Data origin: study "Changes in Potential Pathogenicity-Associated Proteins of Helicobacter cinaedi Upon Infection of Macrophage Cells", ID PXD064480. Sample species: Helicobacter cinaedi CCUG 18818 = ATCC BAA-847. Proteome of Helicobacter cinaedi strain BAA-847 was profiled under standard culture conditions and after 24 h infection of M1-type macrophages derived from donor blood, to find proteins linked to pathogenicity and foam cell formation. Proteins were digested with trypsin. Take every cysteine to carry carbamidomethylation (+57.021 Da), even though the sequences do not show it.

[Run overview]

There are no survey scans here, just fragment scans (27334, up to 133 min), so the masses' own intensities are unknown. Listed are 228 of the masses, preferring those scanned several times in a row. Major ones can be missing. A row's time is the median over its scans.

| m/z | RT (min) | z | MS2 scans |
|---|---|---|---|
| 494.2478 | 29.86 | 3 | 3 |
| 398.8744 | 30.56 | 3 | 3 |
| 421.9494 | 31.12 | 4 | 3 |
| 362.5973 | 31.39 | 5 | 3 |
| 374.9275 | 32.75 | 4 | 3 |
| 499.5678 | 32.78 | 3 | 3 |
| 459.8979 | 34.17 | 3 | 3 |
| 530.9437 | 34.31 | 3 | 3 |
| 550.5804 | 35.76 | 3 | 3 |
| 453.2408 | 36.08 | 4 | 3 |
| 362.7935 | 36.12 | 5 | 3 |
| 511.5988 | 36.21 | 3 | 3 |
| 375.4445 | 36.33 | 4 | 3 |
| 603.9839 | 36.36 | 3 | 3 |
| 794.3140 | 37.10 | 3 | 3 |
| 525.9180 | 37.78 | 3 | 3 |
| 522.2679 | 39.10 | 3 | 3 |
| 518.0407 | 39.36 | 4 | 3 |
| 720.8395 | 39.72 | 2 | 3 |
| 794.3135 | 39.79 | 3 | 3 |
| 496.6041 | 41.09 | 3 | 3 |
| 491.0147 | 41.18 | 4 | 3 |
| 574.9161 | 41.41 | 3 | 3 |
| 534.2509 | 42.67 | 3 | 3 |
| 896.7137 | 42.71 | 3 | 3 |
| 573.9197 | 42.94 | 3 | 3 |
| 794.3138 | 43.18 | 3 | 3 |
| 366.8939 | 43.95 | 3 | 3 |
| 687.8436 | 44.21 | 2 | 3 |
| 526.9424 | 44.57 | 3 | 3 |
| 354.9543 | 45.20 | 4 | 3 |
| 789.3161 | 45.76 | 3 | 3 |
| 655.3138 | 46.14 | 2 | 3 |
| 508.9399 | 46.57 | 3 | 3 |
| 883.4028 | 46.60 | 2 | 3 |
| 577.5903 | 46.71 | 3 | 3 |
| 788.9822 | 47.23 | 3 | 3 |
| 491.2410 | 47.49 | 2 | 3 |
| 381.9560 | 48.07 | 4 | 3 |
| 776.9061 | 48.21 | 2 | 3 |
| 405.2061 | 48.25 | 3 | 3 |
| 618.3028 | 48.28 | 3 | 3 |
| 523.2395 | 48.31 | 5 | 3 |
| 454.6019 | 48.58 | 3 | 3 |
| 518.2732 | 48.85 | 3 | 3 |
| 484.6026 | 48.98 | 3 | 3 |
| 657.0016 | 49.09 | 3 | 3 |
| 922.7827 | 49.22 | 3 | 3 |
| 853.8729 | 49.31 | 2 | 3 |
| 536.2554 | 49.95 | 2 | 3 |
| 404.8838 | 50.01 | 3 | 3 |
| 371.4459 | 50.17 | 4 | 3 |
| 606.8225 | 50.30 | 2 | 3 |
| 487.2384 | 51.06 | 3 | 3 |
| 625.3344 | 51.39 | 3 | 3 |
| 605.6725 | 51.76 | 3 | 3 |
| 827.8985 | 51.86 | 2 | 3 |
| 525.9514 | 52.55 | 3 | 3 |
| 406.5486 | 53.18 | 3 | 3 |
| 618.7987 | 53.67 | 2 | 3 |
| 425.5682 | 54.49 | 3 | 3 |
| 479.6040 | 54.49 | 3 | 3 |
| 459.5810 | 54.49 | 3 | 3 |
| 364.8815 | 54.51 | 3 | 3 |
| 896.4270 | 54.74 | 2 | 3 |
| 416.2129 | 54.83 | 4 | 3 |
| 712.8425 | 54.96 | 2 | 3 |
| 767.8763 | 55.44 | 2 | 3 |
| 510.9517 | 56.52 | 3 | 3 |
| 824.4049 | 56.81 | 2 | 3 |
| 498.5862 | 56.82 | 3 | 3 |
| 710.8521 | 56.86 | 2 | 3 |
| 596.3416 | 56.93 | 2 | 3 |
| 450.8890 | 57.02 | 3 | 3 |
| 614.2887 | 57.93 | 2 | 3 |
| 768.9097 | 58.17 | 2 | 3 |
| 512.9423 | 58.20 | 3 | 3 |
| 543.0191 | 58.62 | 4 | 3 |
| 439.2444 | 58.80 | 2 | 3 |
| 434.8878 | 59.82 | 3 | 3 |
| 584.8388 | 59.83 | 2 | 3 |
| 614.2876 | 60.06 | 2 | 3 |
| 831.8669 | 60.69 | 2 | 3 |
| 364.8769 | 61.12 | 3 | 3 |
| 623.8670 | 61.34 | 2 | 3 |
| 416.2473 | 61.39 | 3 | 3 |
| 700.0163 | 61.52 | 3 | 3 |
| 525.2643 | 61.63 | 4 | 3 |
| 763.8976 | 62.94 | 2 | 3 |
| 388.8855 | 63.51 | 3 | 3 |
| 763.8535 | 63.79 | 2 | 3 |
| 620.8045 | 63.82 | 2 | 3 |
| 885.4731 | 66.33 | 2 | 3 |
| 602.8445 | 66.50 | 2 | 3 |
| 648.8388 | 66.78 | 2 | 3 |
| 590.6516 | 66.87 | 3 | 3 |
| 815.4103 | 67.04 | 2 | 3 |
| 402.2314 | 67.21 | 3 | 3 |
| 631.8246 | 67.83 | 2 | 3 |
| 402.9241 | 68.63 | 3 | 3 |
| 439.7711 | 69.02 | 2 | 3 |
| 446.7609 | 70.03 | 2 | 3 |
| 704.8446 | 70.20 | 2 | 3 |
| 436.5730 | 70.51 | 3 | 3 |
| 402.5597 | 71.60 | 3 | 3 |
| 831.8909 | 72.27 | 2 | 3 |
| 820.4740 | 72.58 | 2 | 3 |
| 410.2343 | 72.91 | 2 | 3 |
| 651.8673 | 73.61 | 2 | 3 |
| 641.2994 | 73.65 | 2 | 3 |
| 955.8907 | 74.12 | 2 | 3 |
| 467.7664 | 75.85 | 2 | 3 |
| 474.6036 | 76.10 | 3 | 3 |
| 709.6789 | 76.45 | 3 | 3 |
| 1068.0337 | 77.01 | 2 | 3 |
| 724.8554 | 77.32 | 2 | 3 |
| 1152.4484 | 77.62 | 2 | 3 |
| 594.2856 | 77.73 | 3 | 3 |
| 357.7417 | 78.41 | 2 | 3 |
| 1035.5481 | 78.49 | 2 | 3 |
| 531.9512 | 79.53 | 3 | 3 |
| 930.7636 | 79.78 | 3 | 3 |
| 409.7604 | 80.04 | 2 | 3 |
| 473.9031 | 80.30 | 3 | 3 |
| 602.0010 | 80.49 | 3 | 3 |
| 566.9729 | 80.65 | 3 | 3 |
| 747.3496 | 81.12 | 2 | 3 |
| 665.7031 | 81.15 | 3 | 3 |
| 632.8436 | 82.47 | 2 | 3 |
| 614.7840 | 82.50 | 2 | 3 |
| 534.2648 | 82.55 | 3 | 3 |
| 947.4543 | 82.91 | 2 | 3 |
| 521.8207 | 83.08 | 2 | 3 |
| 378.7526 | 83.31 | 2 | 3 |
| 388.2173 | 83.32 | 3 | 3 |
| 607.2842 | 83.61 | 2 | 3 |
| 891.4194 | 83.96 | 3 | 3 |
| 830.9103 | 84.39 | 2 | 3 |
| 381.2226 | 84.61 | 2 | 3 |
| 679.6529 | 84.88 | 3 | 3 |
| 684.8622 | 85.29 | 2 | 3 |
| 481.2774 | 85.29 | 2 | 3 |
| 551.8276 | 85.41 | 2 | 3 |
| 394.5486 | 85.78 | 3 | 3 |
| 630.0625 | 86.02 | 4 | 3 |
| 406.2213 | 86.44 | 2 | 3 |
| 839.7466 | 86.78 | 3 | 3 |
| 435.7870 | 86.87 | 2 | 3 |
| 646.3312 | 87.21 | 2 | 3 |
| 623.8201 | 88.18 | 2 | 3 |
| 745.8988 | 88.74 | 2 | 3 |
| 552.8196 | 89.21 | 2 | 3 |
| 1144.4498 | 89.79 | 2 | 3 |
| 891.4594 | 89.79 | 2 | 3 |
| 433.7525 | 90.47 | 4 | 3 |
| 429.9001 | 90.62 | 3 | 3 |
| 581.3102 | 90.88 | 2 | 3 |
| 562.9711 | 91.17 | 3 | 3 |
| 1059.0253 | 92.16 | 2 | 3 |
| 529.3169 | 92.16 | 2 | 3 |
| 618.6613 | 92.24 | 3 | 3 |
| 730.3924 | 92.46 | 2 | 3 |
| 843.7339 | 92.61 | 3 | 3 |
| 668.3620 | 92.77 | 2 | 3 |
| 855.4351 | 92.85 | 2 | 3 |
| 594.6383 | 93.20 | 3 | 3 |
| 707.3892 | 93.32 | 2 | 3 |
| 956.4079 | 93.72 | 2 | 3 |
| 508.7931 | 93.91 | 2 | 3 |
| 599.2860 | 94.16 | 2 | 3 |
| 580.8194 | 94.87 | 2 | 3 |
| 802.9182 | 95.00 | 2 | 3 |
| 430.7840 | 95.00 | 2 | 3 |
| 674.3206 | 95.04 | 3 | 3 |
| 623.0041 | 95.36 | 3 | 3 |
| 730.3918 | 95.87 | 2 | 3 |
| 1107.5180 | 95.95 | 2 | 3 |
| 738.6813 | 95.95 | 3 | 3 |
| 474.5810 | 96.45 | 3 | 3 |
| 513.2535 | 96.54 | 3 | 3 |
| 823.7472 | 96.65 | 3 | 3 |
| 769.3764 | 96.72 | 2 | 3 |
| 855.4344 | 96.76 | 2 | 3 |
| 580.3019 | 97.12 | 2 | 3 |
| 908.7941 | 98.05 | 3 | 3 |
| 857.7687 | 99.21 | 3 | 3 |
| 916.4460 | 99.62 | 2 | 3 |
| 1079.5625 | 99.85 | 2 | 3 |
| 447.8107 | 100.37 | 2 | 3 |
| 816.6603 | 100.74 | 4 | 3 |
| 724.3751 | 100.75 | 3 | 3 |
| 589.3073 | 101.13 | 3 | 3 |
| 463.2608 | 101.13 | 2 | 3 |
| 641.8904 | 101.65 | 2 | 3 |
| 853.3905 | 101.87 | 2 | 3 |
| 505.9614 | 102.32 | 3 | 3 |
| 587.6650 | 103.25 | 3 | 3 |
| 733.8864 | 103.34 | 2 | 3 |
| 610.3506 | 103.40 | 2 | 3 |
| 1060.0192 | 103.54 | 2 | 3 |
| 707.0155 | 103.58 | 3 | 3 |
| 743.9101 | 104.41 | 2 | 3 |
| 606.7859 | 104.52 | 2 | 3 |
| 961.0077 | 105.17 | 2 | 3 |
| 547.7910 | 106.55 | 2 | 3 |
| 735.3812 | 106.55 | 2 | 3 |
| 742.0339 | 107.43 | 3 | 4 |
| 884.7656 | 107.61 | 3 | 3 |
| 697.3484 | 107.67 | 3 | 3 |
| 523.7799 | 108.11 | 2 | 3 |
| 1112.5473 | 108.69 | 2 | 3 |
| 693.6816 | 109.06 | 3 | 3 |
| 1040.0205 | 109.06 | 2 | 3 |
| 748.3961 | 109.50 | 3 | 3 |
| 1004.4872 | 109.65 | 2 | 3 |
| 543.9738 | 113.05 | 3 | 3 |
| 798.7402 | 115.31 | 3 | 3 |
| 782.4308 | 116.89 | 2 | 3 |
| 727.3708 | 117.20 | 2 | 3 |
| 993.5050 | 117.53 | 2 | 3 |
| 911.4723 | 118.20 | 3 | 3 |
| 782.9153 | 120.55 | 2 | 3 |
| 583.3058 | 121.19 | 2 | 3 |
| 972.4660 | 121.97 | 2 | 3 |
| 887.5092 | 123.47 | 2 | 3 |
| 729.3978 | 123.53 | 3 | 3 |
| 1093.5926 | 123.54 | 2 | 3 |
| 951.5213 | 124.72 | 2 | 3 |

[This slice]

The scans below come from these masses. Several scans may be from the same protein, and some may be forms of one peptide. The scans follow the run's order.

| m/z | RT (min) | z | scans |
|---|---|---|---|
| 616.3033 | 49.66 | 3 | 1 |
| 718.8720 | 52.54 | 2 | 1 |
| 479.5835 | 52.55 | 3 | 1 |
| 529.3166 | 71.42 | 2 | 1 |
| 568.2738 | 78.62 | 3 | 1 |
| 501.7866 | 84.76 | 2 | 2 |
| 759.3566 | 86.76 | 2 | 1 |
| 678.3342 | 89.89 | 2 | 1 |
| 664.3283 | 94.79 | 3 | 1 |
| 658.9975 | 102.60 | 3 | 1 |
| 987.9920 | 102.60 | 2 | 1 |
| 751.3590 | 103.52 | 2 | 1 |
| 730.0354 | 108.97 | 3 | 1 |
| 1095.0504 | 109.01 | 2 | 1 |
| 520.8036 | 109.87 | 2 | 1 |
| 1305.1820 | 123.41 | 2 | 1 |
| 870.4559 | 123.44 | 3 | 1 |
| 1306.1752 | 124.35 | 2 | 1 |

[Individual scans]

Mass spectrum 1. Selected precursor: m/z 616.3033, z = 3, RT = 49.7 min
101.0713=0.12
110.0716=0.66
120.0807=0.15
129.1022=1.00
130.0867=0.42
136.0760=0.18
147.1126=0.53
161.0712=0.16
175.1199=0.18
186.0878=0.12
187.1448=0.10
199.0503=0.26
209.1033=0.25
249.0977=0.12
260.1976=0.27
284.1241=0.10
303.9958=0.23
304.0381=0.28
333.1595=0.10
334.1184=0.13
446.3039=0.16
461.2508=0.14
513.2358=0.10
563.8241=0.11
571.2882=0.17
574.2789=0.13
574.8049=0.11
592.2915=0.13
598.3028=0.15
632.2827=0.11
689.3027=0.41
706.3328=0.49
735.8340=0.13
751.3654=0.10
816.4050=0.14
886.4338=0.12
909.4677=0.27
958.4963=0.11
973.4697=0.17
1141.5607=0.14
Peak annotations: y1 = 147.1126, y2 = 260.1976, y4 = 446.3039, y8 = 973.4697, y10 = 1141.5607, y10++ = 571.2882, b4 = 461.2508, b5 = 592.2915, b6 = 706.3328, y1-H2O = 129.1022, y1-NH3 = 130.0867, b5-H2O = 574.2789, b6-NH3 = 689.3027, int GQ = 186.0878, int PAD = 284.1241, Q immonium = 101.0713, H immonium = 110.0716, F immonium = 120.0807
Peptide matches:
1. KGQFMNPADM(ox)QHSVLK	90%
Protein: 2-dehydro-3-deoxyphosphooctonate aldolase (kdsA, A0AAI8QG81)

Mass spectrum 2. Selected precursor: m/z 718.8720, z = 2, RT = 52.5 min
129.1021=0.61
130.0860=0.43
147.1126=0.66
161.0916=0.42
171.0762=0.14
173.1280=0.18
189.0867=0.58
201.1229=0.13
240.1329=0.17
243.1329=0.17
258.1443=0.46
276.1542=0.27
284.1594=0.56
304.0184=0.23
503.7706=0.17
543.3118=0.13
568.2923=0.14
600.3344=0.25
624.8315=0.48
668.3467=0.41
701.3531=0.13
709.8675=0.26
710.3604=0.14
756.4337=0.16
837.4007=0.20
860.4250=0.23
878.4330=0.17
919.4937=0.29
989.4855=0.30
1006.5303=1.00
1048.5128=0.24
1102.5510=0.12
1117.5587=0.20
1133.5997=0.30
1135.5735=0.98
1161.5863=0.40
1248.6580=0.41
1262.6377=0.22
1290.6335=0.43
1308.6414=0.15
Peak annotations: y1 = 147.1126, y2 = 276.1542, y5 = 543.3118, y6 = 600.3344, y7 = 756.4337, y8 = 919.4937, y9 = 1006.5303, y9++ = 503.7706, y10 = 1135.5735, y10++ = 568.2923, y11 = 1248.6580, y11++ = 624.8315, y12++ = 668.3467, b2 = 189.0867, b7 = 837.4007, b10 = 1048.5128, b11 = 1161.5863, b12 = 1290.6335, y1-H2O = 129.1021, y1-NH3 = 130.0860, y2-H2O = 258.1443, y10-H2O = 1117.5587, b2-H2O = 171.0762, b3-H2O = 284.1594, a2 = 161.0916, a11 = 1133.5997, a12 = 1262.6377, prec-H2O++ = 709.8675, prec-NH3++ = 710.3604, int SL-CO = 173.1280, int SL = 201.1229, int LE = 243.1329
Peptide matches:
1. TSLESYRGPGLEK	99%
Protein: 2-dehydro-3-deoxyphosphooctonate aldolase (kdsA, A0AAI8QG81)

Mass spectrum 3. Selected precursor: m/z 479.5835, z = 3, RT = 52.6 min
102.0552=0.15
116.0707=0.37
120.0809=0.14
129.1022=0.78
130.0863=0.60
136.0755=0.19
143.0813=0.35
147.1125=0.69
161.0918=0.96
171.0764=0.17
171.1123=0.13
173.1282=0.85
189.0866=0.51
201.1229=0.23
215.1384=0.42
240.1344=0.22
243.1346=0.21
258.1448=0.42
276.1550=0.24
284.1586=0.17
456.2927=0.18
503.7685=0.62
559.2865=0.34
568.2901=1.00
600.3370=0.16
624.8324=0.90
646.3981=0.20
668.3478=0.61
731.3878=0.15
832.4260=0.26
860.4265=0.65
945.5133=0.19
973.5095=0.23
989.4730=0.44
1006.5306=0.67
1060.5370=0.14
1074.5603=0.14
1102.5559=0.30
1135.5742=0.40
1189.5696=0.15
Same neutral mass as scan 2, at another charge and at about the same time. Shared peaks include scan 2's y2, y6, y9, y9++, y10, y10++, y11++ and y12++.
Peak annotations: y1 = 147.1125, y2 = 276.1550, y6 = 600.3370, y9 = 1006.5306, y9++ = 503.7685, y10 = 1135.5742, y10++ = 568.2901, y11++ = 624.8324, y12++ = 668.3478, b2 = 189.0866, y1-H2O = 129.1022, y1-NH3 = 130.0863, y2-H2O = 258.1448, y10-H2O++ = 559.2865, b2-H2O = 171.0764, b3-H2O = 284.1586, a2 = 161.0918, int GL = 171.1123, int SL-CO = 173.1282, int SL = 201.1229, int LE-CO = 215.1384, int LE = 243.1346, E immonium = 102.0552, Y immonium = 136.0755
Peptide matches:
1. TSLESYRGPGLEK	99%
Protein: 2-dehydro-3-deoxyphosphooctonate aldolase (kdsA, A0AAI8QG81)

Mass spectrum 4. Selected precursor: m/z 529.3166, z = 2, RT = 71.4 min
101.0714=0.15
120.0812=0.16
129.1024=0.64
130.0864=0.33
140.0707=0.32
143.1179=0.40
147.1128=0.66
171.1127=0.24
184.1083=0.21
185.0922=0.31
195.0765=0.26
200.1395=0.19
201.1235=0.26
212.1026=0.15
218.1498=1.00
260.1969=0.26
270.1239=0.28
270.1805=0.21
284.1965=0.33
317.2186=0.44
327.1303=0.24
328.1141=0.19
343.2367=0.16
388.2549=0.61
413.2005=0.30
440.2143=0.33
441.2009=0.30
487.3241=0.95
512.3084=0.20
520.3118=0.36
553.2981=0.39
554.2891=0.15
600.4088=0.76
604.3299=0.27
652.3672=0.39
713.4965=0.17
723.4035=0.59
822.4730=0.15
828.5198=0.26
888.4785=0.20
Peak annotations: y1 = 147.1128, y2 = 218.1498, y3 = 317.2186, y4 = 388.2549, y5 = 487.3241, y6 = 600.4088, y7 = 713.4965, y8 = 828.5198, y1-H2O = 129.1024, y1-NH3 = 130.0864, y2-H2O = 200.1395, y2-NH3 = 201.1235, b2-H2O = 212.1026, b3-H2O = 327.1303, b3-NH3 = 328.1141, b4-H2O = 440.2143, b4-NH3 = 441.2009, b5-H2O = 553.2981, b6-H2O = 652.3672, b7-H2O = 723.4035, b8-H2O = 822.4730, a1 = 101.0714, prec-H2O++ = 520.3118, int VA-CO = 143.1179, int VA = 171.1127, int VAV = 270.1805, int IVA = 284.1965
Peptide matches:
1. QTDLIVAVAK	99%
Protein: 2-dehydro-3-deoxyphosphooctonate aldolase (kdsA, A0AAI8QG81)

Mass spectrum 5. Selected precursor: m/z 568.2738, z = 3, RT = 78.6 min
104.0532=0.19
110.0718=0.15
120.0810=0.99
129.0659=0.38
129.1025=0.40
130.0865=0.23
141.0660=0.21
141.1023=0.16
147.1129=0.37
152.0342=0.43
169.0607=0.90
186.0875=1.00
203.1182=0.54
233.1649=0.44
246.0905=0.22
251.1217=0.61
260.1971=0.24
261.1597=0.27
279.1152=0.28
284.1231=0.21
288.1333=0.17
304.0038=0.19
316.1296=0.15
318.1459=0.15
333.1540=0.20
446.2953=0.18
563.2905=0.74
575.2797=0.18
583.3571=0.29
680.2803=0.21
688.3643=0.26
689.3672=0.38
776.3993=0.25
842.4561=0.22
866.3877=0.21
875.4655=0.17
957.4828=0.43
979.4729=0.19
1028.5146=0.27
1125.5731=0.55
Compared with scan 1, the neutral mass is about 144.09 Da lighter. Recurring here: that scan's y1, y2 and y4.
Peak annotations: y1 = 147.1129, y2 = 260.1971, y4 = 446.2953, y5 = 583.3571, y7 = 842.4561, y8 = 957.4828, y9 = 1028.5146, y10 = 1125.5731, y10++ = 563.2905, b2 = 186.0875, b3 = 333.1540, y1-H2O = 129.1025, y1-NH3 = 130.0865, b2-NH3 = 169.0607, b3-NH3 = 316.1296, int MN = 246.0905, int FM-CO = 251.1217, int FM = 279.1152, int PAD = 284.1231, int PADMQH = 680.2803, M immonium = 104.0532, H immonium = 110.0718, F immonium = 120.0810
Peptide matches:
1. GQFMNPADMQHSVLK	99%
Protein: 2-dehydro-3-deoxyphosphooctonate aldolase (kdsA, A0AAI8QG81)

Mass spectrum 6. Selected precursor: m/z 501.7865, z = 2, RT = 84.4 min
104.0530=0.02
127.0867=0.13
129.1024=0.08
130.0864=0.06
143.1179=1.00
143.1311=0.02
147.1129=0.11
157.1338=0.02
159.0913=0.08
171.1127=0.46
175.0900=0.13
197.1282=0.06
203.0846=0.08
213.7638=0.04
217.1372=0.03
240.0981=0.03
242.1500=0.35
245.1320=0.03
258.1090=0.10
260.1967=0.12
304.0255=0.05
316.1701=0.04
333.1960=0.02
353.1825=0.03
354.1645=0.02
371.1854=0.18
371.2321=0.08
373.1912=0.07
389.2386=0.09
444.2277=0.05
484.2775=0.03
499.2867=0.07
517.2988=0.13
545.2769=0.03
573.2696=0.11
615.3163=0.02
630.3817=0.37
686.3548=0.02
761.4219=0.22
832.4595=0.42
Peak annotations: y1 = 147.1129, y2 = 260.1967, y3 = 389.2386, y4 = 517.2988, y5 = 630.3817, y6 = 761.4219, y7 = 832.4595, b2 = 171.1127, b3 = 242.1500, b4 = 373.1912, y1-H2O = 129.1024, y1-NH3 = 130.0864, y3-H2O = 371.2321, y4-H2O = 499.2867, a2 = 143.1179, int AM-CO = 175.0900, int AM = 203.0846, int ML-CO = 217.1372, int QE-H2O = 240.0981, int ML = 245.1320, int QE = 258.1090, int LAM = 316.1701, int AMLQ = 444.2277, int LQEI = 484.2775, M immonium = 104.0530
Peptide matches:
1. GLAMLQEIK	99%
Protein: 2-dehydro-3-deoxyphosphooctonate aldolase (kdsA, A0AAI8QG81)

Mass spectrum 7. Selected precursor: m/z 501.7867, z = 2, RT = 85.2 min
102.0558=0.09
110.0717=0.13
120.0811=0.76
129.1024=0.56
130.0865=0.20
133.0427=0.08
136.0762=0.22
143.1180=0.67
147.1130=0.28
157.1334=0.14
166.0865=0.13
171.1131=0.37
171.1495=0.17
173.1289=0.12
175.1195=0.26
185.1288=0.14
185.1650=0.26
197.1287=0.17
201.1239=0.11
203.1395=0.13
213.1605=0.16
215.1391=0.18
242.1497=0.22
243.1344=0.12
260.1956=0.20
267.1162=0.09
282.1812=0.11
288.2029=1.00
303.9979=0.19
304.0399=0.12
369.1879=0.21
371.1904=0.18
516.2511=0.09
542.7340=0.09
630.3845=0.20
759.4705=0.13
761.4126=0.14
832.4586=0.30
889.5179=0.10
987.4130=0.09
Same precursor as scan 6. The peaks in common include scan 6's b2, b3, y1, y2, y5, y6 and y7.
Peak annotations: y1 = 147.1130, y2 = 260.1956, y5 = 630.3845, y6 = 761.4126, y7 = 832.4586, b2 = 171.1131, b3 = 242.1497, y1-H2O = 129.1024, y1-NH3 = 130.0865, a2 = 143.1180, int LQE = 371.1904, E immonium = 102.0558
Peptide matches:
1. GLAMLQEIK	99%
Protein: 2-dehydro-3-deoxyphosphooctonate aldolase (kdsA, A0AAI8QG81)

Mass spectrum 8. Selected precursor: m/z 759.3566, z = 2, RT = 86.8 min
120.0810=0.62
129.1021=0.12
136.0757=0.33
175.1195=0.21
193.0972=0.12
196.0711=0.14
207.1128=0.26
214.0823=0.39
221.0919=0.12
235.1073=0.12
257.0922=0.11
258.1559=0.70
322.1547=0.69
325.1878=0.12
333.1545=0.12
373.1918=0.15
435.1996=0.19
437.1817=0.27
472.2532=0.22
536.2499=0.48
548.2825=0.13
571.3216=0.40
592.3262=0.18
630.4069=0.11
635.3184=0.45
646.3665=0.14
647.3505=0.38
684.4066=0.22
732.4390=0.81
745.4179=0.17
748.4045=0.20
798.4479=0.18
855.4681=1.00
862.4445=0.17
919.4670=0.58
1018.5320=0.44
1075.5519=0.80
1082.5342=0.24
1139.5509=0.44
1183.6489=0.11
Peak annotations: y1 = 175.1195, y2 = 322.1547, y3 = 437.1817, y4 = 536.2499, y5 = 635.3184, y6 = 748.4045, y7 = 862.4445, y8 = 919.4670, y9 = 1082.5342, y10 = 1139.5509, y2-CH4SO = 258.1559, y4-CH4SO = 472.2532, y5-CH4SO = 571.3216, y6-CH4SO = 684.4066, y7-CH4SO = 798.4479, y8-CH4SO = 855.4681, y9-CH4SO = 1018.5320, y10-CH4SO = 1075.5519, b3-H2O = 214.0823, int GY-CO = 193.0972, int SF-CO = 207.1128, int GY = 221.0919, int SF = 235.1073, F immonium = 120.0810, Y immonium = 136.0757
Peptide matches:
1. GSSFGYGNLVVDM(ox)R	99%
Protein: 2-dehydro-3-deoxyphosphooctonate aldolase (kdsA, A0AAI8QG81)

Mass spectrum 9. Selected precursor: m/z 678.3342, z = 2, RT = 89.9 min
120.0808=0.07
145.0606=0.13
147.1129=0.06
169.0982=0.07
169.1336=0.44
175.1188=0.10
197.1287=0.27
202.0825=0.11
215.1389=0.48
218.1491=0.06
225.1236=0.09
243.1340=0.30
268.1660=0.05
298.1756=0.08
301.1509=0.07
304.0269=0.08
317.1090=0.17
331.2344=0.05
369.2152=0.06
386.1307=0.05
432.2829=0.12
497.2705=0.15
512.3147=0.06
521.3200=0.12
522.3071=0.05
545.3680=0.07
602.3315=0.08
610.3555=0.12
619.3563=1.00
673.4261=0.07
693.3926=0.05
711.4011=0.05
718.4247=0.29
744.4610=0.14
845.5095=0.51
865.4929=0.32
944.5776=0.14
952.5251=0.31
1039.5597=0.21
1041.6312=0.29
Peak annotations: y1 = 175.1188, y4 = 522.3071, y5 = 619.3563, y6 = 718.4247, y7 = 865.4929, y8 = 952.5251, y9 = 1039.5597, b2 = 145.0606, b3 = 202.0825, b4 = 317.1090, y5-NH3 = 602.3315, b5-H2O = 386.1307, int VP-CO = 169.1336, int VP = 197.1287, F immonium = 120.0808
Peptide matches:
1. SGGDSSFVPYLAR	99%
Protein: 2-dehydro-3-deoxyphosphooctonate aldolase (kdsA, A0AAI8QG81)

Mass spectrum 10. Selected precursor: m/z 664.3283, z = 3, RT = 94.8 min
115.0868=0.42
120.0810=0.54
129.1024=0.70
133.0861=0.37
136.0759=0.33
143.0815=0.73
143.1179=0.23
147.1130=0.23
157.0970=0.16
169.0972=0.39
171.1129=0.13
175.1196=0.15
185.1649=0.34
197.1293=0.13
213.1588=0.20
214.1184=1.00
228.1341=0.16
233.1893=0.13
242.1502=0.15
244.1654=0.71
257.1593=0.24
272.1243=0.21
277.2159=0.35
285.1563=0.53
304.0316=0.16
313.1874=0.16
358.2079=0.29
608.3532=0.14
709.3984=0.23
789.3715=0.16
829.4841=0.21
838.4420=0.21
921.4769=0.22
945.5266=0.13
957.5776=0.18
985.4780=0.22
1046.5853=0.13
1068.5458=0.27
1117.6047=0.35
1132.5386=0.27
Peak annotations: y1 = 147.1130, y2 = 244.1654, y3 = 358.2079, y5 = 608.3532, y6 = 709.3984, y7 = 838.4420, y8 = 985.4780, y9 = 1132.5386, b2 = 143.0815, b3 = 214.1184, b4 = 285.1563, y1-H2O = 129.1024, y8-CH4SO = 921.4769, y9-CH4SO = 1068.5458, a2 = 115.0868, a4 = 257.1593, int AV-CO = 143.1179, int VG = 157.0970, int AV = 171.1129, int LN = 228.1341, int AAV = 242.1502, int GVD = 272.1243, int AAAV = 313.1874, F immonium = 120.0810
Peptide matches:
1. AAAAVGVDGFFM(ox)ETHLNPK	99%
Protein: 2-dehydro-3-deoxyphosphooctonate aldolase (kdsA, A0AAI8QG81)

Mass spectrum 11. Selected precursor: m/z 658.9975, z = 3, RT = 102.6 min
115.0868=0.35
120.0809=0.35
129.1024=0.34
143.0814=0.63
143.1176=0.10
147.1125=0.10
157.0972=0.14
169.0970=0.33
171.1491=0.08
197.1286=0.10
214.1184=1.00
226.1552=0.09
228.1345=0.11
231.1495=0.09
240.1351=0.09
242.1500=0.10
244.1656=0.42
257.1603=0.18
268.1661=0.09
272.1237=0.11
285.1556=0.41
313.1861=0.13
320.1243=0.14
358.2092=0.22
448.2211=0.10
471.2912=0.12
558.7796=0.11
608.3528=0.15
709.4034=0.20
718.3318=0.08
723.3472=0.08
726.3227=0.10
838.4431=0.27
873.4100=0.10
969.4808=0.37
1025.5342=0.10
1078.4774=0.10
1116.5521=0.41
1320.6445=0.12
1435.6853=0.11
Against scan 10, this peptide measures about 15.99 Da lighter. Shared peaks include scan 10's b3, b4, y1, y2, y3, y5, y6 and y7. Shifted by that mass: that scan's y8 to 969.4808, y9 to 1116.5521.
Peak annotations: y1 = 147.1125, y2 = 244.1656, y3 = 358.2092, y4 = 471.2912, y5 = 608.3528, y6 = 709.4034, y7 = 838.4431, y8 = 969.4808, y9 = 1116.5521, y9++ = 558.7796, y11 = 1320.6445, y12++ = 718.3318, b2 = 143.0814, b3 = 214.1184, b4 = 285.1556, y1-H2O = 129.1024, y2-H2O = 226.1552, a2 = 115.0868, a4 = 257.1603, int VG = 157.0972, int LN = 228.1345, int AAV = 242.1500, int GVD = 272.1237, int AAAV = 313.1861, int DGF = 320.1243, F immonium = 120.0809
Peptide matches:
1. AAAAVGVDGFFMETHLNPK	99%
Protein: 2-dehydro-3-deoxyphosphooctonate aldolase (kdsA, A0AAI8QG81)

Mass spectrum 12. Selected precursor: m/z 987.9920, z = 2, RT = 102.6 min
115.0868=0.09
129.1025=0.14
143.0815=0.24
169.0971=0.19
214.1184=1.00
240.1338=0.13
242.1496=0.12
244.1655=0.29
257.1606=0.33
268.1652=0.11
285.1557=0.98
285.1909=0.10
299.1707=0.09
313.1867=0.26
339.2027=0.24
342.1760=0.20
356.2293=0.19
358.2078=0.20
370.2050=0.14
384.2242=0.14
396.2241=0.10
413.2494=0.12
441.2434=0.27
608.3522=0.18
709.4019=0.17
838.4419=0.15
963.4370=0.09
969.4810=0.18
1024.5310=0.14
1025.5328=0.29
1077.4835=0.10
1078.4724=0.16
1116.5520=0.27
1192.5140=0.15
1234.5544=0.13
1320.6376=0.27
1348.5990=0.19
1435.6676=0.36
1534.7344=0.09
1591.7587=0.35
Same neutral mass as scan 11, at another charge and at about the same time. The peaks in common include scan 11's y2, y3, y5, y6, y7, y8, y9 and y11.
Peak annotations: y2 = 244.1655, y3 = 358.2078, y5 = 608.3522, y6 = 709.4019, y7 = 838.4419, y8 = 969.4810, y9 = 1116.5520, y11 = 1320.6376, y12 = 1435.6676, y13 = 1534.7344, y14 = 1591.7587, b2 = 143.0815, b3 = 214.1184, b4 = 285.1557, b5 = 384.2242, b6 = 441.2434, y1-H2O = 129.1025, a2 = 115.0868, a4 = 257.1606, a5 = 356.2293, a6 = 413.2494, int AAV = 242.1496, int AAVG = 299.1707, int AAAV = 313.1867
Peptide matches:
1. AAAAVGVDGFFMETHLNPK	99%
Protein: 2-dehydro-3-deoxyphosphooctonate aldolase (kdsA, A0AAI8QG81)

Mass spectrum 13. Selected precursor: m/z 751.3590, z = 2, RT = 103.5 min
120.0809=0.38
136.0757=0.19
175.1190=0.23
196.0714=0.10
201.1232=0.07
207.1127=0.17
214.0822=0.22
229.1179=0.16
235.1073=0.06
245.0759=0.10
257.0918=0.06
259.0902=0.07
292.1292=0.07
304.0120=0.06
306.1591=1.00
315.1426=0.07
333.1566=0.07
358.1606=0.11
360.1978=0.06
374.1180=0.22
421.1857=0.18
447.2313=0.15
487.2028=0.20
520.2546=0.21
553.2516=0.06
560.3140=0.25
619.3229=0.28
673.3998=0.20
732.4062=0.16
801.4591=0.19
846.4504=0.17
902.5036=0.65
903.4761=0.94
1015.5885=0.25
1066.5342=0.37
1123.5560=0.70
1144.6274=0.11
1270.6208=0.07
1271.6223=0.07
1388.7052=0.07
Relative to scan 8, the neutral mass is about 16.00 Da lighter. The peaks in common include scan 8's y1. Shifted by that mass: that scan's y2 to 306.1591, y3 to 421.1857, y4 to 520.2546, y5 to 619.3229, y6 to 732.4062.
Peak annotations: y1 = 175.1190, y2 = 306.1591, y3 = 421.1857, y4 = 520.2546, y5 = 619.3229, y6 = 732.4062, y7 = 846.4504, y8 = 903.4761, y9 = 1066.5342, y10 = 1123.5560, y11 = 1270.6208, b3-H2O = 214.0822, int SF-CO = 207.1127, int SF = 235.1073, int SFG = 292.1292, F immonium = 120.0809, Y immonium = 136.0757, y11 M+1 = 1271.6223
Peptide matches:
1. GSSFGYGNLVVDMR	99%
Protein: 2-dehydro-3-deoxyphosphooctonate aldolase (kdsA, A0AAI8QG81)
Apparently also in the isolation window: IDEEITQILSNAR, charge 2, m/z 751.40; its peaks: b2 = 229.1179, b3 = 358.1606, y3 = 360.1978, y4 = 447.2313, b4 = 487.2028, y5 = 560.3140, y6 = 673.3998, y7 = 801.4591, y8 = 902.5036, y9 = 1015.5885, y10 = 1144.6274, y12 = 1388.7052

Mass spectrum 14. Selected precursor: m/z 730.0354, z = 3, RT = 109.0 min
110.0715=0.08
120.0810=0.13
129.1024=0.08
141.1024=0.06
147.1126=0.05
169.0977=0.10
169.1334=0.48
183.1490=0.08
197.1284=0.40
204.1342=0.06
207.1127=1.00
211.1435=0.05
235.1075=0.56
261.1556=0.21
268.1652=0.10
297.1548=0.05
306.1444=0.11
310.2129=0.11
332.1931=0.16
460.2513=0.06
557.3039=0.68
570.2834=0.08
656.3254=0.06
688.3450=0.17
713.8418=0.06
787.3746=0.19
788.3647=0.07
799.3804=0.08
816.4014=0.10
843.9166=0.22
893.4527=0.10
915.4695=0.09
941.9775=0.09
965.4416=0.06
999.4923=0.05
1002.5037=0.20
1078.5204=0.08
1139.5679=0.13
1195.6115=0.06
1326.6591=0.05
Peak annotations: y1 = 147.1126, y2 = 204.1342, y3 = 261.1556, y4 = 332.1931, y6 = 460.2513, y7 = 557.3039, y8 = 688.3450, y9 = 816.4014, y10 = 915.4695, y11 = 1002.5037, y12 = 1139.5679, y12++ = 570.2834, y14++ = 656.3254, y15++ = 713.8418, y16++ = 787.3746, y17++ = 843.9166, y19++ = 941.9775, b2 = 235.1075, b3 = 306.1444, y1-H2O = 129.1024, y9-NH3 = 799.3804, a2 = 207.1127, int AP-CO = 141.1024, int AP = 169.0977, int PV-CO = 169.1334, int PV = 197.1284, int APV = 268.1652, int PGAA = 297.1548, int PVI = 310.2129, H immonium = 110.0715, F immonium = 120.0810
Peptide matches:
1. SFAPVIFDATHSVQMPGAAGGK	99%
Protein: 2-dehydro-3-deoxyphosphooctonate aldolase (kdsA, A0AAI8QG81)

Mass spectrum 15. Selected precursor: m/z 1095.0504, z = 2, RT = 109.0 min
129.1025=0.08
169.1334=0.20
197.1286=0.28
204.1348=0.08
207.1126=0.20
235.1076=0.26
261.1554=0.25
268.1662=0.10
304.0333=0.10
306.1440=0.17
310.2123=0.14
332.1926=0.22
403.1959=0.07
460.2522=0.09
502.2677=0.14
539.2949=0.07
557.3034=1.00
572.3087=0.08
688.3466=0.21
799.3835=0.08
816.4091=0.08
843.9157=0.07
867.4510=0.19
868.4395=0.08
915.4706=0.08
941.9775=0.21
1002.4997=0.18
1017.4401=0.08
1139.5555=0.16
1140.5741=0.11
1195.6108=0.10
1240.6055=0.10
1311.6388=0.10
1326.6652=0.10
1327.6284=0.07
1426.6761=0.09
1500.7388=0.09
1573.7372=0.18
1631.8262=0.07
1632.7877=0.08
Peak annotations: y2 = 204.1348, y3 = 261.1554, y4 = 332.1926, y6 = 460.2522, y7 = 557.3034, y8 = 688.3466, y9 = 816.4091, y10 = 915.4706, y11 = 1002.4997, y12 = 1139.5555, y13 = 1240.6055, y14 = 1311.6388, y15 = 1426.6761, y16 = 1573.7372, y17++ = 843.9157, y19++ = 941.9775, b2 = 235.1076, b3 = 306.1440, b4 = 403.1959, b5 = 502.2677, b14 = 1500.7388, y1-H2O = 129.1025, y9-NH3 = 799.3835, a2 = 207.1126, int PV-CO = 169.1334, int PV = 197.1286, int APV = 268.1662, int PVI = 310.2123, int PVIFD = 572.3087
Peptide matches:
1. SFAPVIFDATHSVQMPGAAGGK picked at isotope +1	99%
Protein: 2-dehydro-3-deoxyphosphooctonate aldolase (kdsA, A0AAI8QG81)

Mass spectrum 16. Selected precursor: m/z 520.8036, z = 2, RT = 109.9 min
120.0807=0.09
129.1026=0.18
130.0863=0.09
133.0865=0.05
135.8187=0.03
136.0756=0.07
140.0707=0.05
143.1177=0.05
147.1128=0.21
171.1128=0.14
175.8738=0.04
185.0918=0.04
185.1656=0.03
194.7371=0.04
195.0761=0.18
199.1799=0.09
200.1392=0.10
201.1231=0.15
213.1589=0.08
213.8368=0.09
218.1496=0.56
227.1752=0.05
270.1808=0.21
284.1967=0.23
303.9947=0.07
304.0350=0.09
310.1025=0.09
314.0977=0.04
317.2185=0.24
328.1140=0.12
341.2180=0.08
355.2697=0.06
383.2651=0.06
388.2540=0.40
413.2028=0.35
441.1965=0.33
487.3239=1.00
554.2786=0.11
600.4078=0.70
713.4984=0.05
Compared with scan 4, the neutral mass is about 17.03 Da lighter. Shared peaks include that scan's y1, y2, y3, y4, y5, y6 and y7.
Peak annotations: y1 = 147.1128, y2 = 218.1496, y3 = 317.2185, y4 = 388.2540, y5 = 487.3239, y6 = 600.4078, y7 = 713.4984, b3 = 328.1140, b4 = 441.1965, b5 = 554.2786, y1-H2O = 129.1026, y1-NH3 = 130.0863, y2-H2O = 200.1392, y2-NH3 = 201.1231, b2-H2O = 195.0761, b3-H2O = 310.1025, a2 = 185.0918, a4 = 413.2028, int VA-CO = 143.1177, int VA = 171.1128, int IV-CO = 185.1656, int LI-CO = 199.1799, int IV = 213.1589, int LI = 227.1752, int VAV = 270.1808, int IVA = 284.1967, int VAVA = 341.2180, int IVAV = 383.2651
Peptide matches:
1. (pyro)-QTDLIVAVAK	99%
Protein: 2-dehydro-3-deoxyphosphooctonate aldolase (kdsA, A0AAI8QG81)

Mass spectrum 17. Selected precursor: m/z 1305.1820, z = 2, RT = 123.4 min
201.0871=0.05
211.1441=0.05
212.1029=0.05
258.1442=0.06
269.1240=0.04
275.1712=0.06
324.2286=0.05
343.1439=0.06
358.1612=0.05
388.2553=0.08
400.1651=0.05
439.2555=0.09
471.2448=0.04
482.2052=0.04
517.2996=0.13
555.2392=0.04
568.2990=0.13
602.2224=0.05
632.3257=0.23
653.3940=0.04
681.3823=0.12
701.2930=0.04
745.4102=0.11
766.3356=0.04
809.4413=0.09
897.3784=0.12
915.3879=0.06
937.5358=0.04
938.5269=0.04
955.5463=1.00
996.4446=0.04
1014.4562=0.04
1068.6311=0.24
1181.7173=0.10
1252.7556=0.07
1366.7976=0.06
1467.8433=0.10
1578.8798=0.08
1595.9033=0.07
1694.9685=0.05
Peak annotations: y2 = 275.1712, y3 = 388.2553, y4 = 517.2996, y5 = 632.3257, y6 = 745.4102, y8 = 955.5463, y9 = 1068.6311, y10 = 1181.7173, y11 = 1252.7556, y12 = 1366.7976, y13 = 1467.8433, y14 = 1595.9033, y15 = 1694.9685, b2 = 201.0871, b9 = 915.3879, b10 = 1014.4562, y2-NH3 = 258.1442, y8-H2O = 937.5358, y8-NH3 = 938.5269, y14-NH3 = 1578.8798, b6-H2O = 555.2392, b8-H2O = 766.3356, b9-H2O = 897.3784, b10-H2O = 996.4446, int LP = 211.1441, int PN = 212.1029, int GPN = 269.1240, int LLP = 324.2286, int PNM = 343.1439, int IDE = 358.1612, int GPNM = 400.1651, int PLID = 439.2555, int LIDE = 471.2448, int PLIDE = 568.2990, int PLIDEL = 681.3823
Peptide matches:
1. EALSDGPNMVQTNALLPLIDELQK	99%
Protein: 2-dehydro-3-deoxyphosphooctonate aldolase (kdsA, A0AAI8QG81)

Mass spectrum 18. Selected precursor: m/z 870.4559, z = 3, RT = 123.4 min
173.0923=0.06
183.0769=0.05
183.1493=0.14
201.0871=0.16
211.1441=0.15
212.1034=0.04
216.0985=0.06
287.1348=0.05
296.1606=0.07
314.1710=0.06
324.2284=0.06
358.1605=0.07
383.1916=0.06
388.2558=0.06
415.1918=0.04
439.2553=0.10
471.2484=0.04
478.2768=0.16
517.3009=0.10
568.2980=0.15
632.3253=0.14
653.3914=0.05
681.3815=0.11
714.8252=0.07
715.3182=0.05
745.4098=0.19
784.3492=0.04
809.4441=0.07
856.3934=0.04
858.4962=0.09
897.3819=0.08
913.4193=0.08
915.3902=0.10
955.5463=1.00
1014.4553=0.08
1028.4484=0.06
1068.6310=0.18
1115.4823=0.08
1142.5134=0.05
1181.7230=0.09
Same neutral mass as scan 17, in a different charge state and at about the same time. The peaks in common include scan 17's b10, y3, y4, y5, y6, y8, y9 and y10.
Peak annotations: y3 = 388.2558, y4 = 517.3009, y5 = 632.3253, y6 = 745.4098, y7 = 858.4962, y8 = 955.5463, y8++ = 478.2768, y9 = 1068.6310, y10 = 1181.7230, b2 = 201.0871, b3 = 314.1710, b8 = 784.3492, b9 = 915.3902, b10 = 1014.4553, b11 = 1142.5134, b2-H2O = 183.0769, b3-H2O = 296.1606, b4-H2O = 383.1916, b9-H2O = 897.3819, a2 = 173.0923, int LP-CO = 183.1493, int LP = 211.1441, int PN = 212.1034, int TN = 216.0985, int TNA = 287.1348, int LLP = 324.2284, int IDE = 358.1605, int QTNA = 415.1918, int PLID = 439.2553, int LIDE = 471.2484, int PLIDE = 568.2980, int PLIDEL = 681.3815
Peptide matches:
1. EALSDGPNMVQTNALLPLIDELQK	99%
Protein: 2-dehydro-3-deoxyphosphooctonate aldolase (kdsA, A0AAI8QG81)

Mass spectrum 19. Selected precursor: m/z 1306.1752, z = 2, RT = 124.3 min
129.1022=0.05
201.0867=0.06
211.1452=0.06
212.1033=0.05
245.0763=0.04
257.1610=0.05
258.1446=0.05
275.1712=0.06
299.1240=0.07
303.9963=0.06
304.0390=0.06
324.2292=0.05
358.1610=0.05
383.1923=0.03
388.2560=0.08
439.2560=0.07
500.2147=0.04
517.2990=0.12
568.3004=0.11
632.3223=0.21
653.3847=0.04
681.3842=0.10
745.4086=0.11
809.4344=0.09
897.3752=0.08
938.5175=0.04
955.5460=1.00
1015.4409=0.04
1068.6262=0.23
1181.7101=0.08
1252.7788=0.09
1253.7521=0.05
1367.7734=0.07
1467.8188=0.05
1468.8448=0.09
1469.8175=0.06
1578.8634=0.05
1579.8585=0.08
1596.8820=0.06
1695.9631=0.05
Peak annotations: y2 = 275.1712, y3 = 388.2560, y4 = 517.2990, y5 = 632.3223, y6 = 745.4086, y8 = 955.5460, y9 = 1068.6262, y10 = 1181.7101, y12 = 1367.7734, y13 = 1468.8448, y14 = 1596.8820, y15 = 1695.9631, b2 = 201.0867, y1-H2O = 129.1022, y2-H2O = 257.1610, y2-NH3 = 258.1446, y8-NH3 = 938.5175, y14-H2O = 1578.8634, y14-NH3 = 1579.8585, b4-H2O = 383.1923, b9-H2O = 897.3752, int LP = 211.1452, int PN = 212.1033, int DE = 245.0763, int LLP = 324.2292, int IDE = 358.1610, int PLID = 439.2560, int PLIDE = 568.3004, int PLIDEL = 681.3842
Peptide matches:
1. EALSDGPNMVQTN(deam)ALLPLIDELQK picked at isotope +1	90%
Protein: 2-dehydro-3-deoxyphosphooctonate aldolase (kdsA, A0AAI8QG81)

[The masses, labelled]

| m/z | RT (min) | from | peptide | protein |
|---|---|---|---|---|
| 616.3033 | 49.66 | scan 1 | KGQFMNPADM(ox)QHSVLK | kdsA |
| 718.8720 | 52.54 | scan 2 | TSLESYRGPGLEK | kdsA |
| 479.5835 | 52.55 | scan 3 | TSLESYRGPGLEK | kdsA |
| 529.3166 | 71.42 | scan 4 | QTDLIVAVAK | kdsA |
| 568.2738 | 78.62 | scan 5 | GQFMNPADMQHSVLK | kdsA |
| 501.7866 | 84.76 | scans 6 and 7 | GLAMLQEIK | kdsA |
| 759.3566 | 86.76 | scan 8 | GSSFGYGNLVVDM(ox)R | kdsA |
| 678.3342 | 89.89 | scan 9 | SGGDSSFVPYLAR | kdsA |
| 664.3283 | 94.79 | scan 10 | AAAAVGVDGFFM(ox)ETHLNPK | kdsA |
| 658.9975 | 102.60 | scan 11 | AAAAVGVDGFFMETHLNPK | kdsA |
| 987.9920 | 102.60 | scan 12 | AAAAVGVDGFFMETHLNPK | kdsA |
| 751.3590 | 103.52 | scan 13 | GSSFGYGNLVVDMR | kdsA |
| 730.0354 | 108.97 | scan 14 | SFAPVIFDATHSVQMPGAAGGK | kdsA |
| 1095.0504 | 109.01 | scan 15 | SFAPVIFDATHSVQMPGAAGGK picked at isotope +1 | kdsA |
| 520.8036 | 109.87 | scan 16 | (pyro)-QTDLIVAVAK | kdsA |
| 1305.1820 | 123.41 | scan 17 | EALSDGPNMVQTNALLPLIDELQK | kdsA |
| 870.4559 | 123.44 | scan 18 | EALSDGPNMVQTNALLPLIDELQK | kdsA |
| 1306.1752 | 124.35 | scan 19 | EALSDGPNMVQTN(deam)ALLPLIDELQK picked at isotope +1 | kdsA |

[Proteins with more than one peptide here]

- Scans 1, 2, 3, 4, 5, 6, 7, 8, 9, 10, 11, 12, 13, 14, 15, 16, 17, 18 and 19: 10 peptides of 2-dehydro-3-deoxyphosphooctonate aldolase (kdsA, A0AAI8QG81). These scans cover residues 49-70, 106-115, 124-139, 165-178 and 185-262 of its 272 residues.